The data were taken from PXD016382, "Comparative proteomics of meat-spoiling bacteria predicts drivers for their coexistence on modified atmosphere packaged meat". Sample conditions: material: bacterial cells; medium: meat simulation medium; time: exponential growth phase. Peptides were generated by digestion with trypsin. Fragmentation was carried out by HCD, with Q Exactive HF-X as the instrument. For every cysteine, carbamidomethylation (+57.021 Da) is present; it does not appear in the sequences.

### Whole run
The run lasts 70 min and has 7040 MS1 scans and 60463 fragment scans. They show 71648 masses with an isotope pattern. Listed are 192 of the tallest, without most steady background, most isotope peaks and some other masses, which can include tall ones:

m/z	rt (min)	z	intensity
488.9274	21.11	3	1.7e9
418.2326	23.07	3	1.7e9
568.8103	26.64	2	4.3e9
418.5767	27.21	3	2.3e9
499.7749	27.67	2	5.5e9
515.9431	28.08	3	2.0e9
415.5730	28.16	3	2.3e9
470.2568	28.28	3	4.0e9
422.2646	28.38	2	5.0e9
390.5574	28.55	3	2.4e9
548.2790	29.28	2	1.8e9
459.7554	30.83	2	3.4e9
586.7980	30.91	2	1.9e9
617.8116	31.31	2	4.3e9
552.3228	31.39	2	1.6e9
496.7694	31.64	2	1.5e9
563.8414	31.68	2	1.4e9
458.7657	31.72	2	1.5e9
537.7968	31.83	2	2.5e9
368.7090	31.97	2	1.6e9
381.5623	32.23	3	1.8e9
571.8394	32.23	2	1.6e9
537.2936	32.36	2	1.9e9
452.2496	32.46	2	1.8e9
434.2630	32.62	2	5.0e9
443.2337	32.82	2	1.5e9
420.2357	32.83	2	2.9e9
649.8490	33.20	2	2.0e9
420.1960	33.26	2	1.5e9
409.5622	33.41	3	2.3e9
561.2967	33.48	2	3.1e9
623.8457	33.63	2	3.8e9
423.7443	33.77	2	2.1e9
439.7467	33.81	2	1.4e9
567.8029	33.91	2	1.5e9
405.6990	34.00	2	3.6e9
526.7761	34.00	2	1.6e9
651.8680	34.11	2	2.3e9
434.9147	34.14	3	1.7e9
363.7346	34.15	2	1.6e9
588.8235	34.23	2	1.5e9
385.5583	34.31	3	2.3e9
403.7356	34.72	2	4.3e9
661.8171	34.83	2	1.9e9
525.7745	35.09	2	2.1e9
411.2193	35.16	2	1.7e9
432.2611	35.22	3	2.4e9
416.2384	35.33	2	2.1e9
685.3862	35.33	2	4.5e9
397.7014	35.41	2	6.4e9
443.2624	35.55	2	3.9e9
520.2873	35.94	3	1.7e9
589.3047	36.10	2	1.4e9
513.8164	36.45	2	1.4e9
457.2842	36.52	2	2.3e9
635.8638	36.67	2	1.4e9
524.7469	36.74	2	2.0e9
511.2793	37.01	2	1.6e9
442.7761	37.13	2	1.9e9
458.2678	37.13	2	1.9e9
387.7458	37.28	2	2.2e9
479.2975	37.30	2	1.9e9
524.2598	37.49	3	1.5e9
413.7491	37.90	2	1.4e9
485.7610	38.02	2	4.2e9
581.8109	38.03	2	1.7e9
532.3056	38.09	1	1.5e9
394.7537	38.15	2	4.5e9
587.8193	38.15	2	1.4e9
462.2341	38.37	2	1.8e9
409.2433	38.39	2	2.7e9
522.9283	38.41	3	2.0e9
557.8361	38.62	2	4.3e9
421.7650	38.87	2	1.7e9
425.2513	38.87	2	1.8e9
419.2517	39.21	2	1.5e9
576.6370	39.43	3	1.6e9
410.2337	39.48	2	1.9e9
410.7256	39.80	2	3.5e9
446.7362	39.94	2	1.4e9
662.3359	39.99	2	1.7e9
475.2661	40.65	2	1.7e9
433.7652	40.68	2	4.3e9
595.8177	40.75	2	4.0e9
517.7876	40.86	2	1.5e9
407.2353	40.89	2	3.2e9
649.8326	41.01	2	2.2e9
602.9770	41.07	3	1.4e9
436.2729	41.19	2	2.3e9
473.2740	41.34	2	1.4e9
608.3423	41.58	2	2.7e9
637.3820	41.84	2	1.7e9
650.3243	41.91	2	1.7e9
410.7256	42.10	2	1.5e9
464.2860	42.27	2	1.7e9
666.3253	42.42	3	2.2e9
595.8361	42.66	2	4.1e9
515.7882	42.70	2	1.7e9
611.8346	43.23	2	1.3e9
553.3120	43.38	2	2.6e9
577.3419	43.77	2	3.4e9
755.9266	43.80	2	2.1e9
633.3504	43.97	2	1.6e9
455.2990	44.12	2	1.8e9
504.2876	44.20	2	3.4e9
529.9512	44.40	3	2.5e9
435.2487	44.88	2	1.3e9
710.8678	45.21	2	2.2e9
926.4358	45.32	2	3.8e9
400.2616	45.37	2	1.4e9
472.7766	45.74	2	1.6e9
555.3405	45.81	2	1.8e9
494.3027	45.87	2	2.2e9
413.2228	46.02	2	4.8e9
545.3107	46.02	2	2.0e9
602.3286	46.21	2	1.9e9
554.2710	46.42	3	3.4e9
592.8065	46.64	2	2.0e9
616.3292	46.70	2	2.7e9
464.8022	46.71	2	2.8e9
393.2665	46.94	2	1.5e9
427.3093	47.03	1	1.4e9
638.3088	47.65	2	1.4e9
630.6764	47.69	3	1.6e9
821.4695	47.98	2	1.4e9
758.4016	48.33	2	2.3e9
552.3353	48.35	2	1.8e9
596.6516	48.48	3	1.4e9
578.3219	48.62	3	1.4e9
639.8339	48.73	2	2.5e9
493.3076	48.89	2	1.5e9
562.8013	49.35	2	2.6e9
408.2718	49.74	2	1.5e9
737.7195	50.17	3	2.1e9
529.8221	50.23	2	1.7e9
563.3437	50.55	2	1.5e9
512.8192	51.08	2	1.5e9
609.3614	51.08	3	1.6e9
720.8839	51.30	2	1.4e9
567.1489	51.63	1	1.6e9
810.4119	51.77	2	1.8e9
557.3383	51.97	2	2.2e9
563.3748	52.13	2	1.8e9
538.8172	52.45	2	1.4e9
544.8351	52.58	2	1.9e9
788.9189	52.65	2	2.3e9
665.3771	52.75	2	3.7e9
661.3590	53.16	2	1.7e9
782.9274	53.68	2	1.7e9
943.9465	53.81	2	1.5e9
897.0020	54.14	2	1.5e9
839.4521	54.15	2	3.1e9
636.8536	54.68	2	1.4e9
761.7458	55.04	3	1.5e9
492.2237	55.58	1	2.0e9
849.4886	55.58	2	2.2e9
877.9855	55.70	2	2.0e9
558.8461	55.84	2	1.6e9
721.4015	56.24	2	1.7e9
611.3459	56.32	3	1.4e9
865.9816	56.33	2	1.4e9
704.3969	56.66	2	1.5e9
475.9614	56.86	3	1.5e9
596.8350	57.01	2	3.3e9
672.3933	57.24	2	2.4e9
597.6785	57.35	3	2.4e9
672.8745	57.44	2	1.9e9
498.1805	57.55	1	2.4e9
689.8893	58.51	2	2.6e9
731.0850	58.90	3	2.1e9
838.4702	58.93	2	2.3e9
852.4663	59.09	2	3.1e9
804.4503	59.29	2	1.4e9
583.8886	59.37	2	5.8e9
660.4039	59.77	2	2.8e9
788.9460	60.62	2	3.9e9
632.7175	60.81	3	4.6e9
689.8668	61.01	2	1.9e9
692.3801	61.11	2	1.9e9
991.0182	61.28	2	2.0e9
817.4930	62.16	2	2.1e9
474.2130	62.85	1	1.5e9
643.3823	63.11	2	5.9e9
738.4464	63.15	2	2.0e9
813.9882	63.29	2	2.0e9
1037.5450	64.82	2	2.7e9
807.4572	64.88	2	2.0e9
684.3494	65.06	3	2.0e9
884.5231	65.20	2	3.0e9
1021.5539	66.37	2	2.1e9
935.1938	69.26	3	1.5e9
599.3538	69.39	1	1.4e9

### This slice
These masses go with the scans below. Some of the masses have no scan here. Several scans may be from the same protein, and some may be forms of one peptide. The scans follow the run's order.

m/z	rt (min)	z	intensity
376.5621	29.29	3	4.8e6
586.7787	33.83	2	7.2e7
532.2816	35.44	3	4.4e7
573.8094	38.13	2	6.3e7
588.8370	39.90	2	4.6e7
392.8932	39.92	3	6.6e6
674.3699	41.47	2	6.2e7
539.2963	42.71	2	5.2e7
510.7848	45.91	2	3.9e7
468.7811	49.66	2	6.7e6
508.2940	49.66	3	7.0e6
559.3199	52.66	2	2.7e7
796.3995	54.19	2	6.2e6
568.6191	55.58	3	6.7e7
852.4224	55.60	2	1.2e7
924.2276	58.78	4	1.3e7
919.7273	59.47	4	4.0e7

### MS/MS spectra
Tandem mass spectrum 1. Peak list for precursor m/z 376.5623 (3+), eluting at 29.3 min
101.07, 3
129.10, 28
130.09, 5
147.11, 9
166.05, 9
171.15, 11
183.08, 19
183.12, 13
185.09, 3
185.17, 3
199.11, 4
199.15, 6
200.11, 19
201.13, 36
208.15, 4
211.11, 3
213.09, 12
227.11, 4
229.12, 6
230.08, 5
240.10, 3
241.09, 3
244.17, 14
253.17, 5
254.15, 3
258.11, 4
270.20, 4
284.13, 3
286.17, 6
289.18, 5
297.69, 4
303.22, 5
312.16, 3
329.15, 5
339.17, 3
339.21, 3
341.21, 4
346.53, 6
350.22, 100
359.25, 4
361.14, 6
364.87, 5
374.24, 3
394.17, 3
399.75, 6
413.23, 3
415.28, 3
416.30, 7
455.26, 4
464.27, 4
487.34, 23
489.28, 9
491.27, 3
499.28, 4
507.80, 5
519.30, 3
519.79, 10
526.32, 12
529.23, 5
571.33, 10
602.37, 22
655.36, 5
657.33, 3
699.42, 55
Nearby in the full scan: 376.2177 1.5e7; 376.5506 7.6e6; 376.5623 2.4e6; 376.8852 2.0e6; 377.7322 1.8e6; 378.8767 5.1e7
Matches: no confident match

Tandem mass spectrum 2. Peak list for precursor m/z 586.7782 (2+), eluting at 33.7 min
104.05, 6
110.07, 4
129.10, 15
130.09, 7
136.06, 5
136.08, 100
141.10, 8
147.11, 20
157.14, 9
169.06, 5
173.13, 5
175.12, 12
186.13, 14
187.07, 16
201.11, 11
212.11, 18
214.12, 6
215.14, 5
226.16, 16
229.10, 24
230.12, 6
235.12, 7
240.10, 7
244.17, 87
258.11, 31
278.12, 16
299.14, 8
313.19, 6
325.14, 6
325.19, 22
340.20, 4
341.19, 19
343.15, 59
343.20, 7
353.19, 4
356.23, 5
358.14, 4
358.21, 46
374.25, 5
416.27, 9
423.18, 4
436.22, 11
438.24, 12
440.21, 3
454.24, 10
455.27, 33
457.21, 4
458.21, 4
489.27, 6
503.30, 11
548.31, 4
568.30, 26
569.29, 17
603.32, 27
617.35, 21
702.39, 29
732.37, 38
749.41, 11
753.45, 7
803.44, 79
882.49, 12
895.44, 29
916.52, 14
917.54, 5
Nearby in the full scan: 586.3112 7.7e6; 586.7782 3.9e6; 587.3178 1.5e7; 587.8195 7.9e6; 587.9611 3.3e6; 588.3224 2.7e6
Matches:
1) GGYYDNSGALR, probability 99%
Marked peaks: 175.12 y1 +R, 416.27 y4 +GAL, 503.30 y5 +S, 617.35 y6 +N, 732.37 y7 +D, 895.44 y8 +Y, 278.12 b3 +GGY, 136.08 imm. Y
Apparently also in the isolation window: EGAITVNDQVK [z=2] - 147.11 y1, 187.07 b2, 258.11 b3, 374.25 y3, 489.27 y4, 603.32 y5, 702.39 y6, 803.44 y7, 916.52 y8

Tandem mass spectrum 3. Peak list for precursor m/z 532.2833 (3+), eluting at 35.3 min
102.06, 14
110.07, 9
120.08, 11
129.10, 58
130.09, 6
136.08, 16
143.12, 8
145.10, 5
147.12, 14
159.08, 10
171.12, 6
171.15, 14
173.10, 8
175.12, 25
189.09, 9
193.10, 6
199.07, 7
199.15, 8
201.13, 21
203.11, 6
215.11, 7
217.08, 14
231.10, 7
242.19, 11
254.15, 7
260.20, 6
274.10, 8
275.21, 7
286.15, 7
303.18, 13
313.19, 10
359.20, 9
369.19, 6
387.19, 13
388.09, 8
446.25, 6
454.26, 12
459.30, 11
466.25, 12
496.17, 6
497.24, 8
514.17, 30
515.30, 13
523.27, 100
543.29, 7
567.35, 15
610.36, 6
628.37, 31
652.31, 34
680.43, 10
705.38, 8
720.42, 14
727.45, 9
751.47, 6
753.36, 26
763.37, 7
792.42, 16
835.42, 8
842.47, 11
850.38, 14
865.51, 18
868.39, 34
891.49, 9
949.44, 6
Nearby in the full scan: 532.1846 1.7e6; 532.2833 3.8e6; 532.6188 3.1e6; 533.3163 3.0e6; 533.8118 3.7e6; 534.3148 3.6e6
Matches:
1) LKSEGLVDTEGYQR, probability 99%
Marked peaks: 175.12 y1 +R, 303.18 y2 +Q, 466.25 y3 +Y, 523.27 y4 +G, 652.31 y5 +E, 753.36 y6 +T, 868.39 y7 +D, 242.19 b2 +LK, 628.37 b6, 727.45 b7 +V, 842.47 b8 +D, 286.15 y2-17, 850.38 y7-18, 949.44 y8-18, 610.36 b6-18, 387.19 SEGL internal, 102.06 imm. E, 136.08 imm. Y

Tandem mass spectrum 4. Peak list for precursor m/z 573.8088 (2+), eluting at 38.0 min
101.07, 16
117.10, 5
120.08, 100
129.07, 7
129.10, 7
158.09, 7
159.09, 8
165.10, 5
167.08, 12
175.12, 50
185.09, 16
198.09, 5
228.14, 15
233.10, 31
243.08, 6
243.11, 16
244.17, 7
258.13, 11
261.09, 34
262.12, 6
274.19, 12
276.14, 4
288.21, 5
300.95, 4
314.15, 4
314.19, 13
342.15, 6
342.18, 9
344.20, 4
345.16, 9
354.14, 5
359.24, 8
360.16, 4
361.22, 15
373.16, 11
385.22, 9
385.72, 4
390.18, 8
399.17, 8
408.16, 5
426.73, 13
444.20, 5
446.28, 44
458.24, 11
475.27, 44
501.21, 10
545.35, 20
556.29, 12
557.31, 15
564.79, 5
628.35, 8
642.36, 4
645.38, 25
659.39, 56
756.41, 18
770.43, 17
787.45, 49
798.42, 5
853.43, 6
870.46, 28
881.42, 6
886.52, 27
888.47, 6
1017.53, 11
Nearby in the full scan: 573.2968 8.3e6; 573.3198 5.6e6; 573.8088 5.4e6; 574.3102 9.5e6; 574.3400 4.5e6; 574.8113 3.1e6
Matches:
1) EMVQNVSAIR, probability 99%
Marked peaks: 175.12 y1 +R, 288.21 y2 +I, 359.24 y3 +A, 446.28 y4 +S, 545.35 y5 +V, 659.39 y6 +N, 787.45 y7 +Q, 886.52 y8 +V, 261.09 b2 +EM, 360.16 b3 +V, 158.09 y1-17, 642.36 y6-17, 770.43 y7-17, 385.22 y7-18(2+), 385.72 y7-17(2+), 243.08 b2-18, 342.15 b3-18, 233.10 a2, 342.18 VQN internal, 101.07 imm. Q

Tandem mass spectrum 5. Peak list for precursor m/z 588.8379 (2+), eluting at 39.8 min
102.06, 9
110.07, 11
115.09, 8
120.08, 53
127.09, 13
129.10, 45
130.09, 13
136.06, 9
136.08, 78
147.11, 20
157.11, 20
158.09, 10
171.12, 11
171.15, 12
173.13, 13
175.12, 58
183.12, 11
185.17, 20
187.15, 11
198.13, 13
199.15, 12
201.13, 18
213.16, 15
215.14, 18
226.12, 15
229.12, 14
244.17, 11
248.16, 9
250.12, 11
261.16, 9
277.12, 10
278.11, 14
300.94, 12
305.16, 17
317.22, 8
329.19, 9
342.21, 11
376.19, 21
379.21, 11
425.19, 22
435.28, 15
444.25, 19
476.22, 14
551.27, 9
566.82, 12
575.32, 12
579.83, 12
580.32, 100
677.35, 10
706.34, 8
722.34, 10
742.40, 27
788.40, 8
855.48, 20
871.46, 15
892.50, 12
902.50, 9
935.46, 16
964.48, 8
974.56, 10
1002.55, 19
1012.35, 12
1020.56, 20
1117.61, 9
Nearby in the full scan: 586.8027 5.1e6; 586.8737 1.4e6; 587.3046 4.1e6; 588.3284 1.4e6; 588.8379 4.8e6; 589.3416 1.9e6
Matches:
1) RQLTNELFR, probability 99%
Marked peaks: 175.12 y1 +R, 435.28 y3 +LF, 892.50 y7, 1020.56 y8 +Q, 742.40 b6, 855.48 b7 +L, 1002.55 b8 +F, 157.11 y1-18, 158.09 y1-17, 305.16 y2-17, 974.56 a8, 579.83 parent-18(2+), 580.32 parent-17(2+), 329.19 LTN internal, 102.06 imm. E, 120.08 imm. F

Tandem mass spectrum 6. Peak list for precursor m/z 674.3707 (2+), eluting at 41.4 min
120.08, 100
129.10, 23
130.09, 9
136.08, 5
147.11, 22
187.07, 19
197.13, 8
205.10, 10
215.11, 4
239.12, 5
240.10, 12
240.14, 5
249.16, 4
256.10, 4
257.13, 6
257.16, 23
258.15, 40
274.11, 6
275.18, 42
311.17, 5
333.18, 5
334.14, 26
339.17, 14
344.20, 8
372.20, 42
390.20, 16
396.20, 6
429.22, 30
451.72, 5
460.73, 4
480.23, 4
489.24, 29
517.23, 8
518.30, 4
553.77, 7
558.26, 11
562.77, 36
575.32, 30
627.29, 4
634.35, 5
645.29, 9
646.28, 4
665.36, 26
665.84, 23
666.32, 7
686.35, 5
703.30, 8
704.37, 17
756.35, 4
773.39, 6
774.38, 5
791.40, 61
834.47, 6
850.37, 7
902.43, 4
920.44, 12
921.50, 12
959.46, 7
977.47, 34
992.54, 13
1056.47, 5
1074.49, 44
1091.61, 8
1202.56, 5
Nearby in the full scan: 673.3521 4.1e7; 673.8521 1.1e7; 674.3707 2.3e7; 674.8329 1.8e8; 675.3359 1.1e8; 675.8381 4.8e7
Matches:
1) QQVASSITSIADK, probability 99%
Marked peaks: 147.11 y1 +K, 333.18 y3 +AD, 634.35 y6 +TSI, 834.47 y8 +SI, 921.50 y9 +S, 992.54 y10 +A, 1091.61 y11 +V, 257.13 b2 +QQ, 129.10 y1-18, 130.09 y1-17, 239.12 b2-18, 240.10 b2-17, 339.17 b3-17, 665.36 parent-18(2+)

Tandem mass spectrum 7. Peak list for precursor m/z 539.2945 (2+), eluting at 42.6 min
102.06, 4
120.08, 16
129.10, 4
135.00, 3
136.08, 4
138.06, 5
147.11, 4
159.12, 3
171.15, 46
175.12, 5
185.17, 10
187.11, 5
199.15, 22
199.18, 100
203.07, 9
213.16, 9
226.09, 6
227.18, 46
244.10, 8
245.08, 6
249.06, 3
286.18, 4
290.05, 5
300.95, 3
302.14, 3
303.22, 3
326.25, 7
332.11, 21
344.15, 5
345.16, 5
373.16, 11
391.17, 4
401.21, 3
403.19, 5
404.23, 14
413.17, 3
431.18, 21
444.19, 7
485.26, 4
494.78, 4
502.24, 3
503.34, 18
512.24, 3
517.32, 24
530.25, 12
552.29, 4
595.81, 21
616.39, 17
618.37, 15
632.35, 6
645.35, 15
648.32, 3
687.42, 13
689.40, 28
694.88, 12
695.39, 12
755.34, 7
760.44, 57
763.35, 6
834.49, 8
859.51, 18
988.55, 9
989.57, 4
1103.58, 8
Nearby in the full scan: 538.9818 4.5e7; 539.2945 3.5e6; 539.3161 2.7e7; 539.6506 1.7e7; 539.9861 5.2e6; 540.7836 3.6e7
Matches:
1) ENFAVIGTAR, probability 99%
Marked peaks: 175.12 y1 +R, 404.23 y4 +GTA, 517.32 y5 +I, 616.39 y6 +V, 687.42 y7 +A, 834.49 y8 +F, 244.10 b2 +EN, 391.17 b3 +F, 226.09 b2-18, 373.16 b3-18, 444.19 b4-18, 102.06 a1, 120.08 imm. F
Apparently also in the isolation window: IIVVSDEVAADTVRK [z=3] - 147.11 y1, 227.18 b2, 303.22 y2, 326.25 b3, 503.34 y4, 618.37 y5, 689.40 y6, 760.44 y7, 859.51 y8, 988.55 y9, 1103.58 y10

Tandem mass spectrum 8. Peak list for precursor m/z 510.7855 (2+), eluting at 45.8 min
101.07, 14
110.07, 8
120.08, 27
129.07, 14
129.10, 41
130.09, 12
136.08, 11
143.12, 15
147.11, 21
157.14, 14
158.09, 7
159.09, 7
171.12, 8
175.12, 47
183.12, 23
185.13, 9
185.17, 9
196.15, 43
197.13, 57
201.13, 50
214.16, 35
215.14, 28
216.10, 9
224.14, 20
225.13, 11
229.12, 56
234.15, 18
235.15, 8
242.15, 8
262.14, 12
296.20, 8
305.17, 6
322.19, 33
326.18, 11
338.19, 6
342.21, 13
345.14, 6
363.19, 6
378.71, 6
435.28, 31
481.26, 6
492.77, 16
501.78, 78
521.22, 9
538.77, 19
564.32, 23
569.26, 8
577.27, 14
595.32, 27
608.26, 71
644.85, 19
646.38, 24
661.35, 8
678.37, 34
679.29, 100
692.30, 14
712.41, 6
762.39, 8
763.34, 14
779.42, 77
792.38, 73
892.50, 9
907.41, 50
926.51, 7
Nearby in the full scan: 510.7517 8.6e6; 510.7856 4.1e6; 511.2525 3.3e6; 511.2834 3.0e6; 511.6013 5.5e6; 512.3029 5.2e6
Against scan 5, the neutral mass is about 156.10 Da lighter. The peaks in common include that scan's y1, y3 and y7.
Matches:
1) QLTNELFR, probability 99%
Marked peaks: 175.12 y1 +R, 322.19 y2 +F, 435.28 y3 +L, 564.32 y4 +E, 678.37 y5 +N, 779.42 y6 +T, 892.50 y7 +L, 242.15 b2 +QL, 158.09 y1-17, 305.17 y2-17, 762.39 y6-17, 224.14 b2-18, 225.13 b2-17, 326.18 b3-17, 569.26 b5-17, 101.07 a1, 214.16 a2, 501.78 parent-18(2+), 120.08 imm. F

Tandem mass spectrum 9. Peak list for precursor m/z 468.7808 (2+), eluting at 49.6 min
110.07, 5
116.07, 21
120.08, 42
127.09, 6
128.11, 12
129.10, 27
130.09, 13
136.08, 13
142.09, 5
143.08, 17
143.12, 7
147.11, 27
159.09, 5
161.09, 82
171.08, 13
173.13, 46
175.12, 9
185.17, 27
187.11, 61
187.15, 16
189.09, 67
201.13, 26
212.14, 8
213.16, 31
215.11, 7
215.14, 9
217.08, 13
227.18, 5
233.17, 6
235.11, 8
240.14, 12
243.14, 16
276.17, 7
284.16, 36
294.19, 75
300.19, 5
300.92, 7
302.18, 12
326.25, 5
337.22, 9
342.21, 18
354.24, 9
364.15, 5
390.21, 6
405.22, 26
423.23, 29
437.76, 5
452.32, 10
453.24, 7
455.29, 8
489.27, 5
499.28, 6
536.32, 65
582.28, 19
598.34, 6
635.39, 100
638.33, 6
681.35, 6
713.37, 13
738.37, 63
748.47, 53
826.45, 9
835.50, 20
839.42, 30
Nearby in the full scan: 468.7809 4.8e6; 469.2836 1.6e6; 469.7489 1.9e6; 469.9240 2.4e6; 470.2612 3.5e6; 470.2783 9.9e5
Matches:
1) TSIVIEFK, probability 99%
Marked peaks: 147.11 y1 +K, 294.19 y2 +F, 423.23 y3 +E, 536.32 y4 +I, 635.39 y5 +V, 748.47 y6 +I, 835.50 y7 +S, 189.09 b2 +TS, 302.18 b3 +I, 129.10 y1-18, 130.09 y1-17, 276.17 y2-18, 405.22 y3-18, 171.08 b2-18, 284.16 b3-18, 161.09 a2, 173.13 SI-28 internal, 185.17 IV-28 internal, 201.13 SI internal, 213.16 IV internal, 215.14 IE-28 internal, 243.14 IE internal, 300.19 SIV internal, 326.25 IVI internal, 342.21 VIE internal, 390.21 IEF internal, 455.29 IVIE internal, 489.27 VIEF internal, 120.08 imm. F

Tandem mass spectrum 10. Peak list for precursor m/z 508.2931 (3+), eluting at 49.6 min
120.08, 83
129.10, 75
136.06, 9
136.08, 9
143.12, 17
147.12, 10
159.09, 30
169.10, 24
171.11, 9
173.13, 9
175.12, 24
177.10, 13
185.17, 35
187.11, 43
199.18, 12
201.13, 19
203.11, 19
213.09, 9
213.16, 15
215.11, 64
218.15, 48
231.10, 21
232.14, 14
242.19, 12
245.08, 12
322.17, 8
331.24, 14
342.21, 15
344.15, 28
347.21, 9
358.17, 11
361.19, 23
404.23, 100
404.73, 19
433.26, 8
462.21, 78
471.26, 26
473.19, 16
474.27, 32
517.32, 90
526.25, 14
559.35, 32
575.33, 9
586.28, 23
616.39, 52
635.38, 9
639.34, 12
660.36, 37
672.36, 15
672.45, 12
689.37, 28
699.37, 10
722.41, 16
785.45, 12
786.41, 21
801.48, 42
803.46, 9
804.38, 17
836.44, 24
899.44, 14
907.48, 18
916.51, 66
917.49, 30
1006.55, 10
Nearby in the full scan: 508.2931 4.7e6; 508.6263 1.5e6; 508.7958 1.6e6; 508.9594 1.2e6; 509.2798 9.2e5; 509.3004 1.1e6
Against scan 7, the neutral mass is about 445.28 Da heavier. Shared peaks include that scan's y1, y4, y5 and y6. Shifted by that mass: scan 7's b2 to 689.37 (b6 here), b3 to 836.44 (b7 here).
Matches:
1) GFLKENFAVIGTAR, probability 99%
Marked peaks: 175.12 y1 +R, 347.21 y3 +TA, 404.23 y4 +G, 517.32 y5 +I, 616.39 y6 +V, 575.33 b5, 689.37 b6 +N, 836.44 b7 +F, 907.48 b8 +A, 1006.55 b9 +V, 177.10 a2, 120.08 imm. F

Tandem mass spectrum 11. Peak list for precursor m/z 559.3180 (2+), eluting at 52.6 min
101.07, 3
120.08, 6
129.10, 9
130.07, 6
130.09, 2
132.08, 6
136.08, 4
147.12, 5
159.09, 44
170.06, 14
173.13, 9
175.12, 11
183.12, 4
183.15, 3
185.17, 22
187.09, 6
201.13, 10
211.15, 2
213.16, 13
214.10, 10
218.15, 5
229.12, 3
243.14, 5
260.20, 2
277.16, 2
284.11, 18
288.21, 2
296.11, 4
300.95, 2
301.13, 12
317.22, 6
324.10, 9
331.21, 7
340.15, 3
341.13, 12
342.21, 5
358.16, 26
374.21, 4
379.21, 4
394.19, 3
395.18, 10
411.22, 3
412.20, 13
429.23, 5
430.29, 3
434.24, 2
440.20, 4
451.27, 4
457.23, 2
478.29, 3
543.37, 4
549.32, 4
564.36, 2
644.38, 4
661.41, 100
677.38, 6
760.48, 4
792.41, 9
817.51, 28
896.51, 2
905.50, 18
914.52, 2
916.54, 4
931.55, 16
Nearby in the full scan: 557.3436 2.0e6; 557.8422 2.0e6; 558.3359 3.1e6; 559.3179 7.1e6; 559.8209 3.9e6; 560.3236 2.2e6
Matches:
1) WNGVPIYIR, probability 99%
Marked peaks: 175.12 y1 +R, 288.21 y2 +I, 451.27 y3 +Y, 564.36 y4 +I, 661.41 y5 +P, 331.21 y5(2+), 760.48 y6 +V, 817.51 y7 +G, 931.55 y8 +N, 301.13 b2 +WN, 358.16 b3 +G, 457.23 b4 +V, 434.24 y3-17, 644.38 y5-17, 914.52 y8-17, 284.11 b2-17, 340.15 b3-18, 341.13 b3-17, 440.20 b4-17, 429.23 a4, 183.15 PI-28 internal, 211.15 PI internal, 277.16 IY internal, 374.21 PIY internal, 136.08 imm. Y, 159.09 imm. W

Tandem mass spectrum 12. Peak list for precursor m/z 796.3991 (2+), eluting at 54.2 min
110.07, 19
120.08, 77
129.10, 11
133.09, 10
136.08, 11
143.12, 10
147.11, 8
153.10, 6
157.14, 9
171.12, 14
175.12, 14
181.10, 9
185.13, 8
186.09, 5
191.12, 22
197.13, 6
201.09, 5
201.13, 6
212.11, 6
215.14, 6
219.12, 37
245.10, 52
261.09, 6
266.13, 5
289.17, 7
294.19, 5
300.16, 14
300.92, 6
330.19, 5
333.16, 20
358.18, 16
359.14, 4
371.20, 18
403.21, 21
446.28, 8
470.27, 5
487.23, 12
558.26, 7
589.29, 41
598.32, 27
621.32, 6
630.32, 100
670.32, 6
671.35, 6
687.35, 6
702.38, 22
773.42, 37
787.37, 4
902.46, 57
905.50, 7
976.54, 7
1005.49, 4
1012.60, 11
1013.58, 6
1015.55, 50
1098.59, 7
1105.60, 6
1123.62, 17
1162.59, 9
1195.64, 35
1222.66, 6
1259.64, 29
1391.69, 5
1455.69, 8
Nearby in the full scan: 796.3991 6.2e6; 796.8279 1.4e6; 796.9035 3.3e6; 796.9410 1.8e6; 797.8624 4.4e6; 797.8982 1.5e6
Matches:
1) FANPM[Oxidation]IEALWNNR, probability 99%
Marked peaks: 175.12 y1 +R, 289.17 y2 +N, 403.21 y3 +N, 589.29 y4 +W, 702.38 y5 +L, 773.42 y6 +A, 902.46 y7 +E, 1015.55 y8 +I, 1162.59 y9 +M[Oxidation], 1259.64 y10 +P, 630.32 y10(2+), 687.35 y11(2+) +N, 219.12 b2 +FA, 333.16 b3 +N, 1098.59 y9-64, 1195.64 y10-64, 598.32 y10-64(2+), 621.32 y10-18(2+), 191.12 a2, 157.14 AL-28 internal, 185.13 AL internal, 186.09 AN internal, 201.09 EA internal, 212.11 NP internal, 245.10 PM[Oxidation] internal, 358.18 PM[Oxidation]I internal, 359.14 NPM[Oxidation] internal, 487.23 PM[Oxidation]IE internal, 671.35 PM[Oxidation]IEAL internal, 120.08 imm. F

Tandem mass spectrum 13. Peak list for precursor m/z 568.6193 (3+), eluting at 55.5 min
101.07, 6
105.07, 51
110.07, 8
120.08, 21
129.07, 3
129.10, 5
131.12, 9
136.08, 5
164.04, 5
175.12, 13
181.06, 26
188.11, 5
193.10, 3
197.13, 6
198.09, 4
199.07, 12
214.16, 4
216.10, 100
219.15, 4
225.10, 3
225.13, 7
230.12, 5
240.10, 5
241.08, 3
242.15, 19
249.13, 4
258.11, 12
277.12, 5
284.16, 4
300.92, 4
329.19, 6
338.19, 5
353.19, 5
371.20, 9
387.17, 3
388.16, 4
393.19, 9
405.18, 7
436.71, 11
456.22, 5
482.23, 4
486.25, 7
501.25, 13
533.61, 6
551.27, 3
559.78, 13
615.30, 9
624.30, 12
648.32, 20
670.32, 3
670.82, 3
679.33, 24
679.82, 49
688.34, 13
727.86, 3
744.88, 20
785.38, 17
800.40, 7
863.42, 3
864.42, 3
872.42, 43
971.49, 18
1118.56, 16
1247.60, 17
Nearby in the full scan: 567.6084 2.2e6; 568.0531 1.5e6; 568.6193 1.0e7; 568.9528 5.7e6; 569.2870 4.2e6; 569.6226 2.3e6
Matches:
1) SQIQEFVSHFYYR, probability 99%
Marked peaks: 175.12 y1 +R, 338.19 y2 +Y, 501.25 y3 +Y, 648.32 y4 +F, 785.38 y5 +H, 393.19 y5(2+), 872.42 y6 +S, 436.71 y6(2+), 971.49 y7 +V, 486.25 y7(2+), 1118.56 y8 +F, 559.78 y8(2+), 1247.60 y9 +E, 624.30 y9(2+), 688.34 y10(2+) +Q, 744.88 y11(2+) +I, 216.10 b2 +SQ, 329.19 b3 +I, 551.27 y8-17(2+), 615.30 y9-18(2+), 679.33 y10-18(2+), 679.82 y10-17(2+), 800.40 y12-17(2+), 198.09 b2-18, 199.07 b2-17, 188.11 a2, 214.16 QI-28 internal, 225.10 SH internal, 230.12 QE-28 internal, 240.10 QE-18 internal, 242.15 QI internal, 249.13 EF-28 internal, 258.11 QE internal, 277.12 EF internal, 353.19 IQE-18 internal, 371.20 IQE internal, 387.17 QEF-18 internal, 405.18 QEF internal, 101.07 imm. Q, 110.07 imm. H, 120.08 imm. F, 136.08 imm. Y

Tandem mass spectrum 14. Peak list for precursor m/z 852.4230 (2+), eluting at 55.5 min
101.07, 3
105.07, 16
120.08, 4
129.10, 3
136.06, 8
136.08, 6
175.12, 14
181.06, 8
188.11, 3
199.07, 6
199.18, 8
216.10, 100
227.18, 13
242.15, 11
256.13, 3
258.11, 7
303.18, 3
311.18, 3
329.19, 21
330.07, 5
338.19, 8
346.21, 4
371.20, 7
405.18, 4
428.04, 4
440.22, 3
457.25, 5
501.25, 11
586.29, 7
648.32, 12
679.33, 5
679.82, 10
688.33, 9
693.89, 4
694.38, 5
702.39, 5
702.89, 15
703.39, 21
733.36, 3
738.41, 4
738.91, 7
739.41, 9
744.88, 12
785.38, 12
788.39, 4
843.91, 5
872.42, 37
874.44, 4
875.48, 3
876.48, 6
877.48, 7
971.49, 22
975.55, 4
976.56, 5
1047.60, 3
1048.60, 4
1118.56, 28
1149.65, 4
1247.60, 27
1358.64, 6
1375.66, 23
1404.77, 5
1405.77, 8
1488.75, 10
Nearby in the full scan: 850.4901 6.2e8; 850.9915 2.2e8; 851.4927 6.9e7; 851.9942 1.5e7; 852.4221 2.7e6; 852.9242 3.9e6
The same neutral mass as scan 13, in a different charge state and at about the same time. Shared peaks include scan 13's y4, y5, y6, y7, y8, y9, y10(2+) and y11(2+).
Matches:
1) SQIQEFVSHFYYR, probability 99%
Marked peaks: 175.12 y1 +R, 338.19 y2 +Y, 501.25 y3 +Y, 648.32 y4 +F, 785.38 y5 +H, 872.42 y6 +S, 971.49 y7 +V, 1118.56 y8 +F, 1247.60 y9 +E, 1375.66 y10 +Q, 688.33 y10(2+), 1488.75 y11 +I, 744.88 y11(2+), 216.10 b2 +SQ, 329.19 b3 +I, 457.25 b4 +Q, 586.29 b5 +E, 733.36 b6 +F, 1358.64 y10-17, 679.33 y10-18(2+), 679.82 y10-17(2+), 199.07 b2-17, 311.18 b3-18, 440.22 b4-17, 188.11 a2, 843.91 parent-17(2+), 242.15 QI internal, 258.11 QE internal, 371.20 IQE internal, 405.18 QEF internal, 101.07 imm. Q, 120.08 imm. F, 136.08 imm. Y

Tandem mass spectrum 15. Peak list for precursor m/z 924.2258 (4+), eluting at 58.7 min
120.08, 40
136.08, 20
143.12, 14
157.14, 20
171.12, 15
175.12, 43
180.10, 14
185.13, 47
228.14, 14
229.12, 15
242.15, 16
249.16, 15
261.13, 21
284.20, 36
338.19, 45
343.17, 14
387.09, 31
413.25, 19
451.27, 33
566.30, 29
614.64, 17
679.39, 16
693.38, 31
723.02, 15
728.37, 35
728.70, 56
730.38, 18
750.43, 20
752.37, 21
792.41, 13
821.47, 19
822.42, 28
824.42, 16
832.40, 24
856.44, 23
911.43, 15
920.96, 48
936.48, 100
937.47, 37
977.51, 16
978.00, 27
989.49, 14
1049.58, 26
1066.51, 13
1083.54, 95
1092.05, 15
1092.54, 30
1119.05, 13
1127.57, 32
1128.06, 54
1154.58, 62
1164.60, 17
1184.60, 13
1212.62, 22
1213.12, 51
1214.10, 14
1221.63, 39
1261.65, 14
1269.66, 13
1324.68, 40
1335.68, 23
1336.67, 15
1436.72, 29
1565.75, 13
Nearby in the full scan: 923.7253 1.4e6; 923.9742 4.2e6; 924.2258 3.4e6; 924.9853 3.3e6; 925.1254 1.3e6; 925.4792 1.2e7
Matches:
1) LM[Oxidation]IEKPFGHNLESAQELN[Deamidated]DALGLAFNENQIYR via the M+2 peak, probability 55%
2) LM[Oxidation]IEKPFGHNLESAQELNDALGLAFNENQIYR via the M+3 peak, probability 35%
A deamidated peptide is hard to tell from a heavier isotope of the unmodified one.
Marked peaks, taking the likeliest candidate: 175.12 y1 +R, 338.19 y2 +Y, 451.27 y3 +I, 693.38 y5 +NQ, 822.42 y6 +E, 1083.54 y8 +FN, 1154.58 y9 +A, 1324.68 y11 +GL, 261.13 b2 +LM[Oxidation], 792.41 b14(2+), 856.44 b15(2+) +Q, 920.96 b16(2+) +E, 977.51 b17(2+) +L, 1092.54 b19(2+) +N[Deamidated]D, 728.70 b19(3+), 1128.06 b20(2+) +A, 752.37 b20(3+), 1184.60 b21(2+) +L, 1213.12 b22(2+) +G, 1066.51 y8-17, 1119.05 b20-18(2+), 242.15 ALG internal, 284.20 LGL internal, 120.08 imm. F, 136.08 imm. Y, 978.00 b17(2+) isotope

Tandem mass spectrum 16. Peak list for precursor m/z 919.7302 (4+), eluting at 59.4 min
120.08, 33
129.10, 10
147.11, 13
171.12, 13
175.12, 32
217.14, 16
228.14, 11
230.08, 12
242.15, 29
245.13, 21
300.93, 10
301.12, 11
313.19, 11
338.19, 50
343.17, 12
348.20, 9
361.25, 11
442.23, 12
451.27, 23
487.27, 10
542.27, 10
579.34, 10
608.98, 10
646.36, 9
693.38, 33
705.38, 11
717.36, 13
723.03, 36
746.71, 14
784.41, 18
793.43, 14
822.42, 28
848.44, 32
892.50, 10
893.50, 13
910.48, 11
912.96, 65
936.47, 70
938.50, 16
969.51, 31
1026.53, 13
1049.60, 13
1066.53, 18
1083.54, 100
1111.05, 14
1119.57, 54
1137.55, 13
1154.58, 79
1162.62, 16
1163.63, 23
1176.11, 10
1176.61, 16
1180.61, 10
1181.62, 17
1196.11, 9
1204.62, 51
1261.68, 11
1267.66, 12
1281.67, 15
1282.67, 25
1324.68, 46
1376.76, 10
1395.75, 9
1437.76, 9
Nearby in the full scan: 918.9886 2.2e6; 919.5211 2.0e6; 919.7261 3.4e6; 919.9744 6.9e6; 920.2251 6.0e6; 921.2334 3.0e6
Matches:
1) LMIEKPFGHNLESAQELNDALGLAFNENQIYR via the M+1 peak, probability 99%
Marked peaks: 175.12 y1 +R, 338.19 y2 +Y, 451.27 y3 +I, 579.34 y4 +Q, 693.38 y5 +N, 822.42 y6 +E, 936.47 y7 +N, 1083.54 y8 +F, 542.27 y8(2+), 1154.58 y9 +A, 1267.66 y10 +L, 1324.68 y11 +G, 245.13 b2 +LM, 487.27 b4 +IE, 705.38 b12(2+), 784.41 b14(2+) +SA, 848.44 b15(2+) +Q, 912.96 b16(2+) +E, 608.98 b16(3+), 969.51 b17(2+) +L, 1026.53 b18(2+) +N, 723.03 b19(3+) +D, 1119.57 b20(2+) +A, 746.71 b20(3+), 1176.11 b21(2+) +L, 1204.62 b22(2+) +G, 1137.55 y9-17, 348.20 b6-17(2+), 1111.05 b20-17(2+), 1196.11 b22-17(2+), 217.14 a2, 171.12 LG internal, 228.14 NL internal, 230.08 ND internal, 242.15 QI internal, 301.12 NDA internal, 343.17 LND internal, 442.23 AQEL internal, 120.08 imm. F, 1176.61 b21(2+) isotope

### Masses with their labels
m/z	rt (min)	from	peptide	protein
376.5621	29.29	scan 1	unknown	-
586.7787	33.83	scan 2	GGYYDNSGALR	zwf
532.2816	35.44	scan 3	LKSEGLVDTEGYQR	zwf
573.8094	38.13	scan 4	EMVQNVSAIR	zwf
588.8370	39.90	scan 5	RQLTNELFR	zwf
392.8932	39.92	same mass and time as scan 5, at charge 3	RQLTNELFR	zwf
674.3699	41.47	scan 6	QQVASSITSIADK	zwf
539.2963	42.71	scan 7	ENFAVIGTAR	zwf
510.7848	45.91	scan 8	QLTNELFR	zwf
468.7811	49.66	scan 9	TSIVIEFK	zwf
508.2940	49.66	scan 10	GFLKENFAVIGTAR	zwf
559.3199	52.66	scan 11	WNGVPIYIR	zwf
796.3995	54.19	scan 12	FANPM[Oxidation]IEALWNNR	zwf
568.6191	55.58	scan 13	SQIQEFVSHFYYR	zwf
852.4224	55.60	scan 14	SQIQEFVSHFYYR	zwf
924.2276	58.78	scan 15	LM[Oxidation]IEKPFGHNLESAQELN[Deamidated]DALGLAFNENQIYR via the M+2 peak (uncertain)	zwf
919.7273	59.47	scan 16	LMIEKPFGHNLESAQELNDALGLAFNENQIYR via the M+1 peak	zwf

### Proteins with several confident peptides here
- Scans 2, 3, 4, 5, 6, 7, 8, 9, 10, 11, 12, 13, 14, 15 and 16: 13 peptides of Glucose-6-phosphate 1-dehydrogenase (zwf, A0A1D2LZM3). These scans cover residues 36-84, 132-177, 185-207, 226-236, 331-339 and 349-356 of its 489 residues.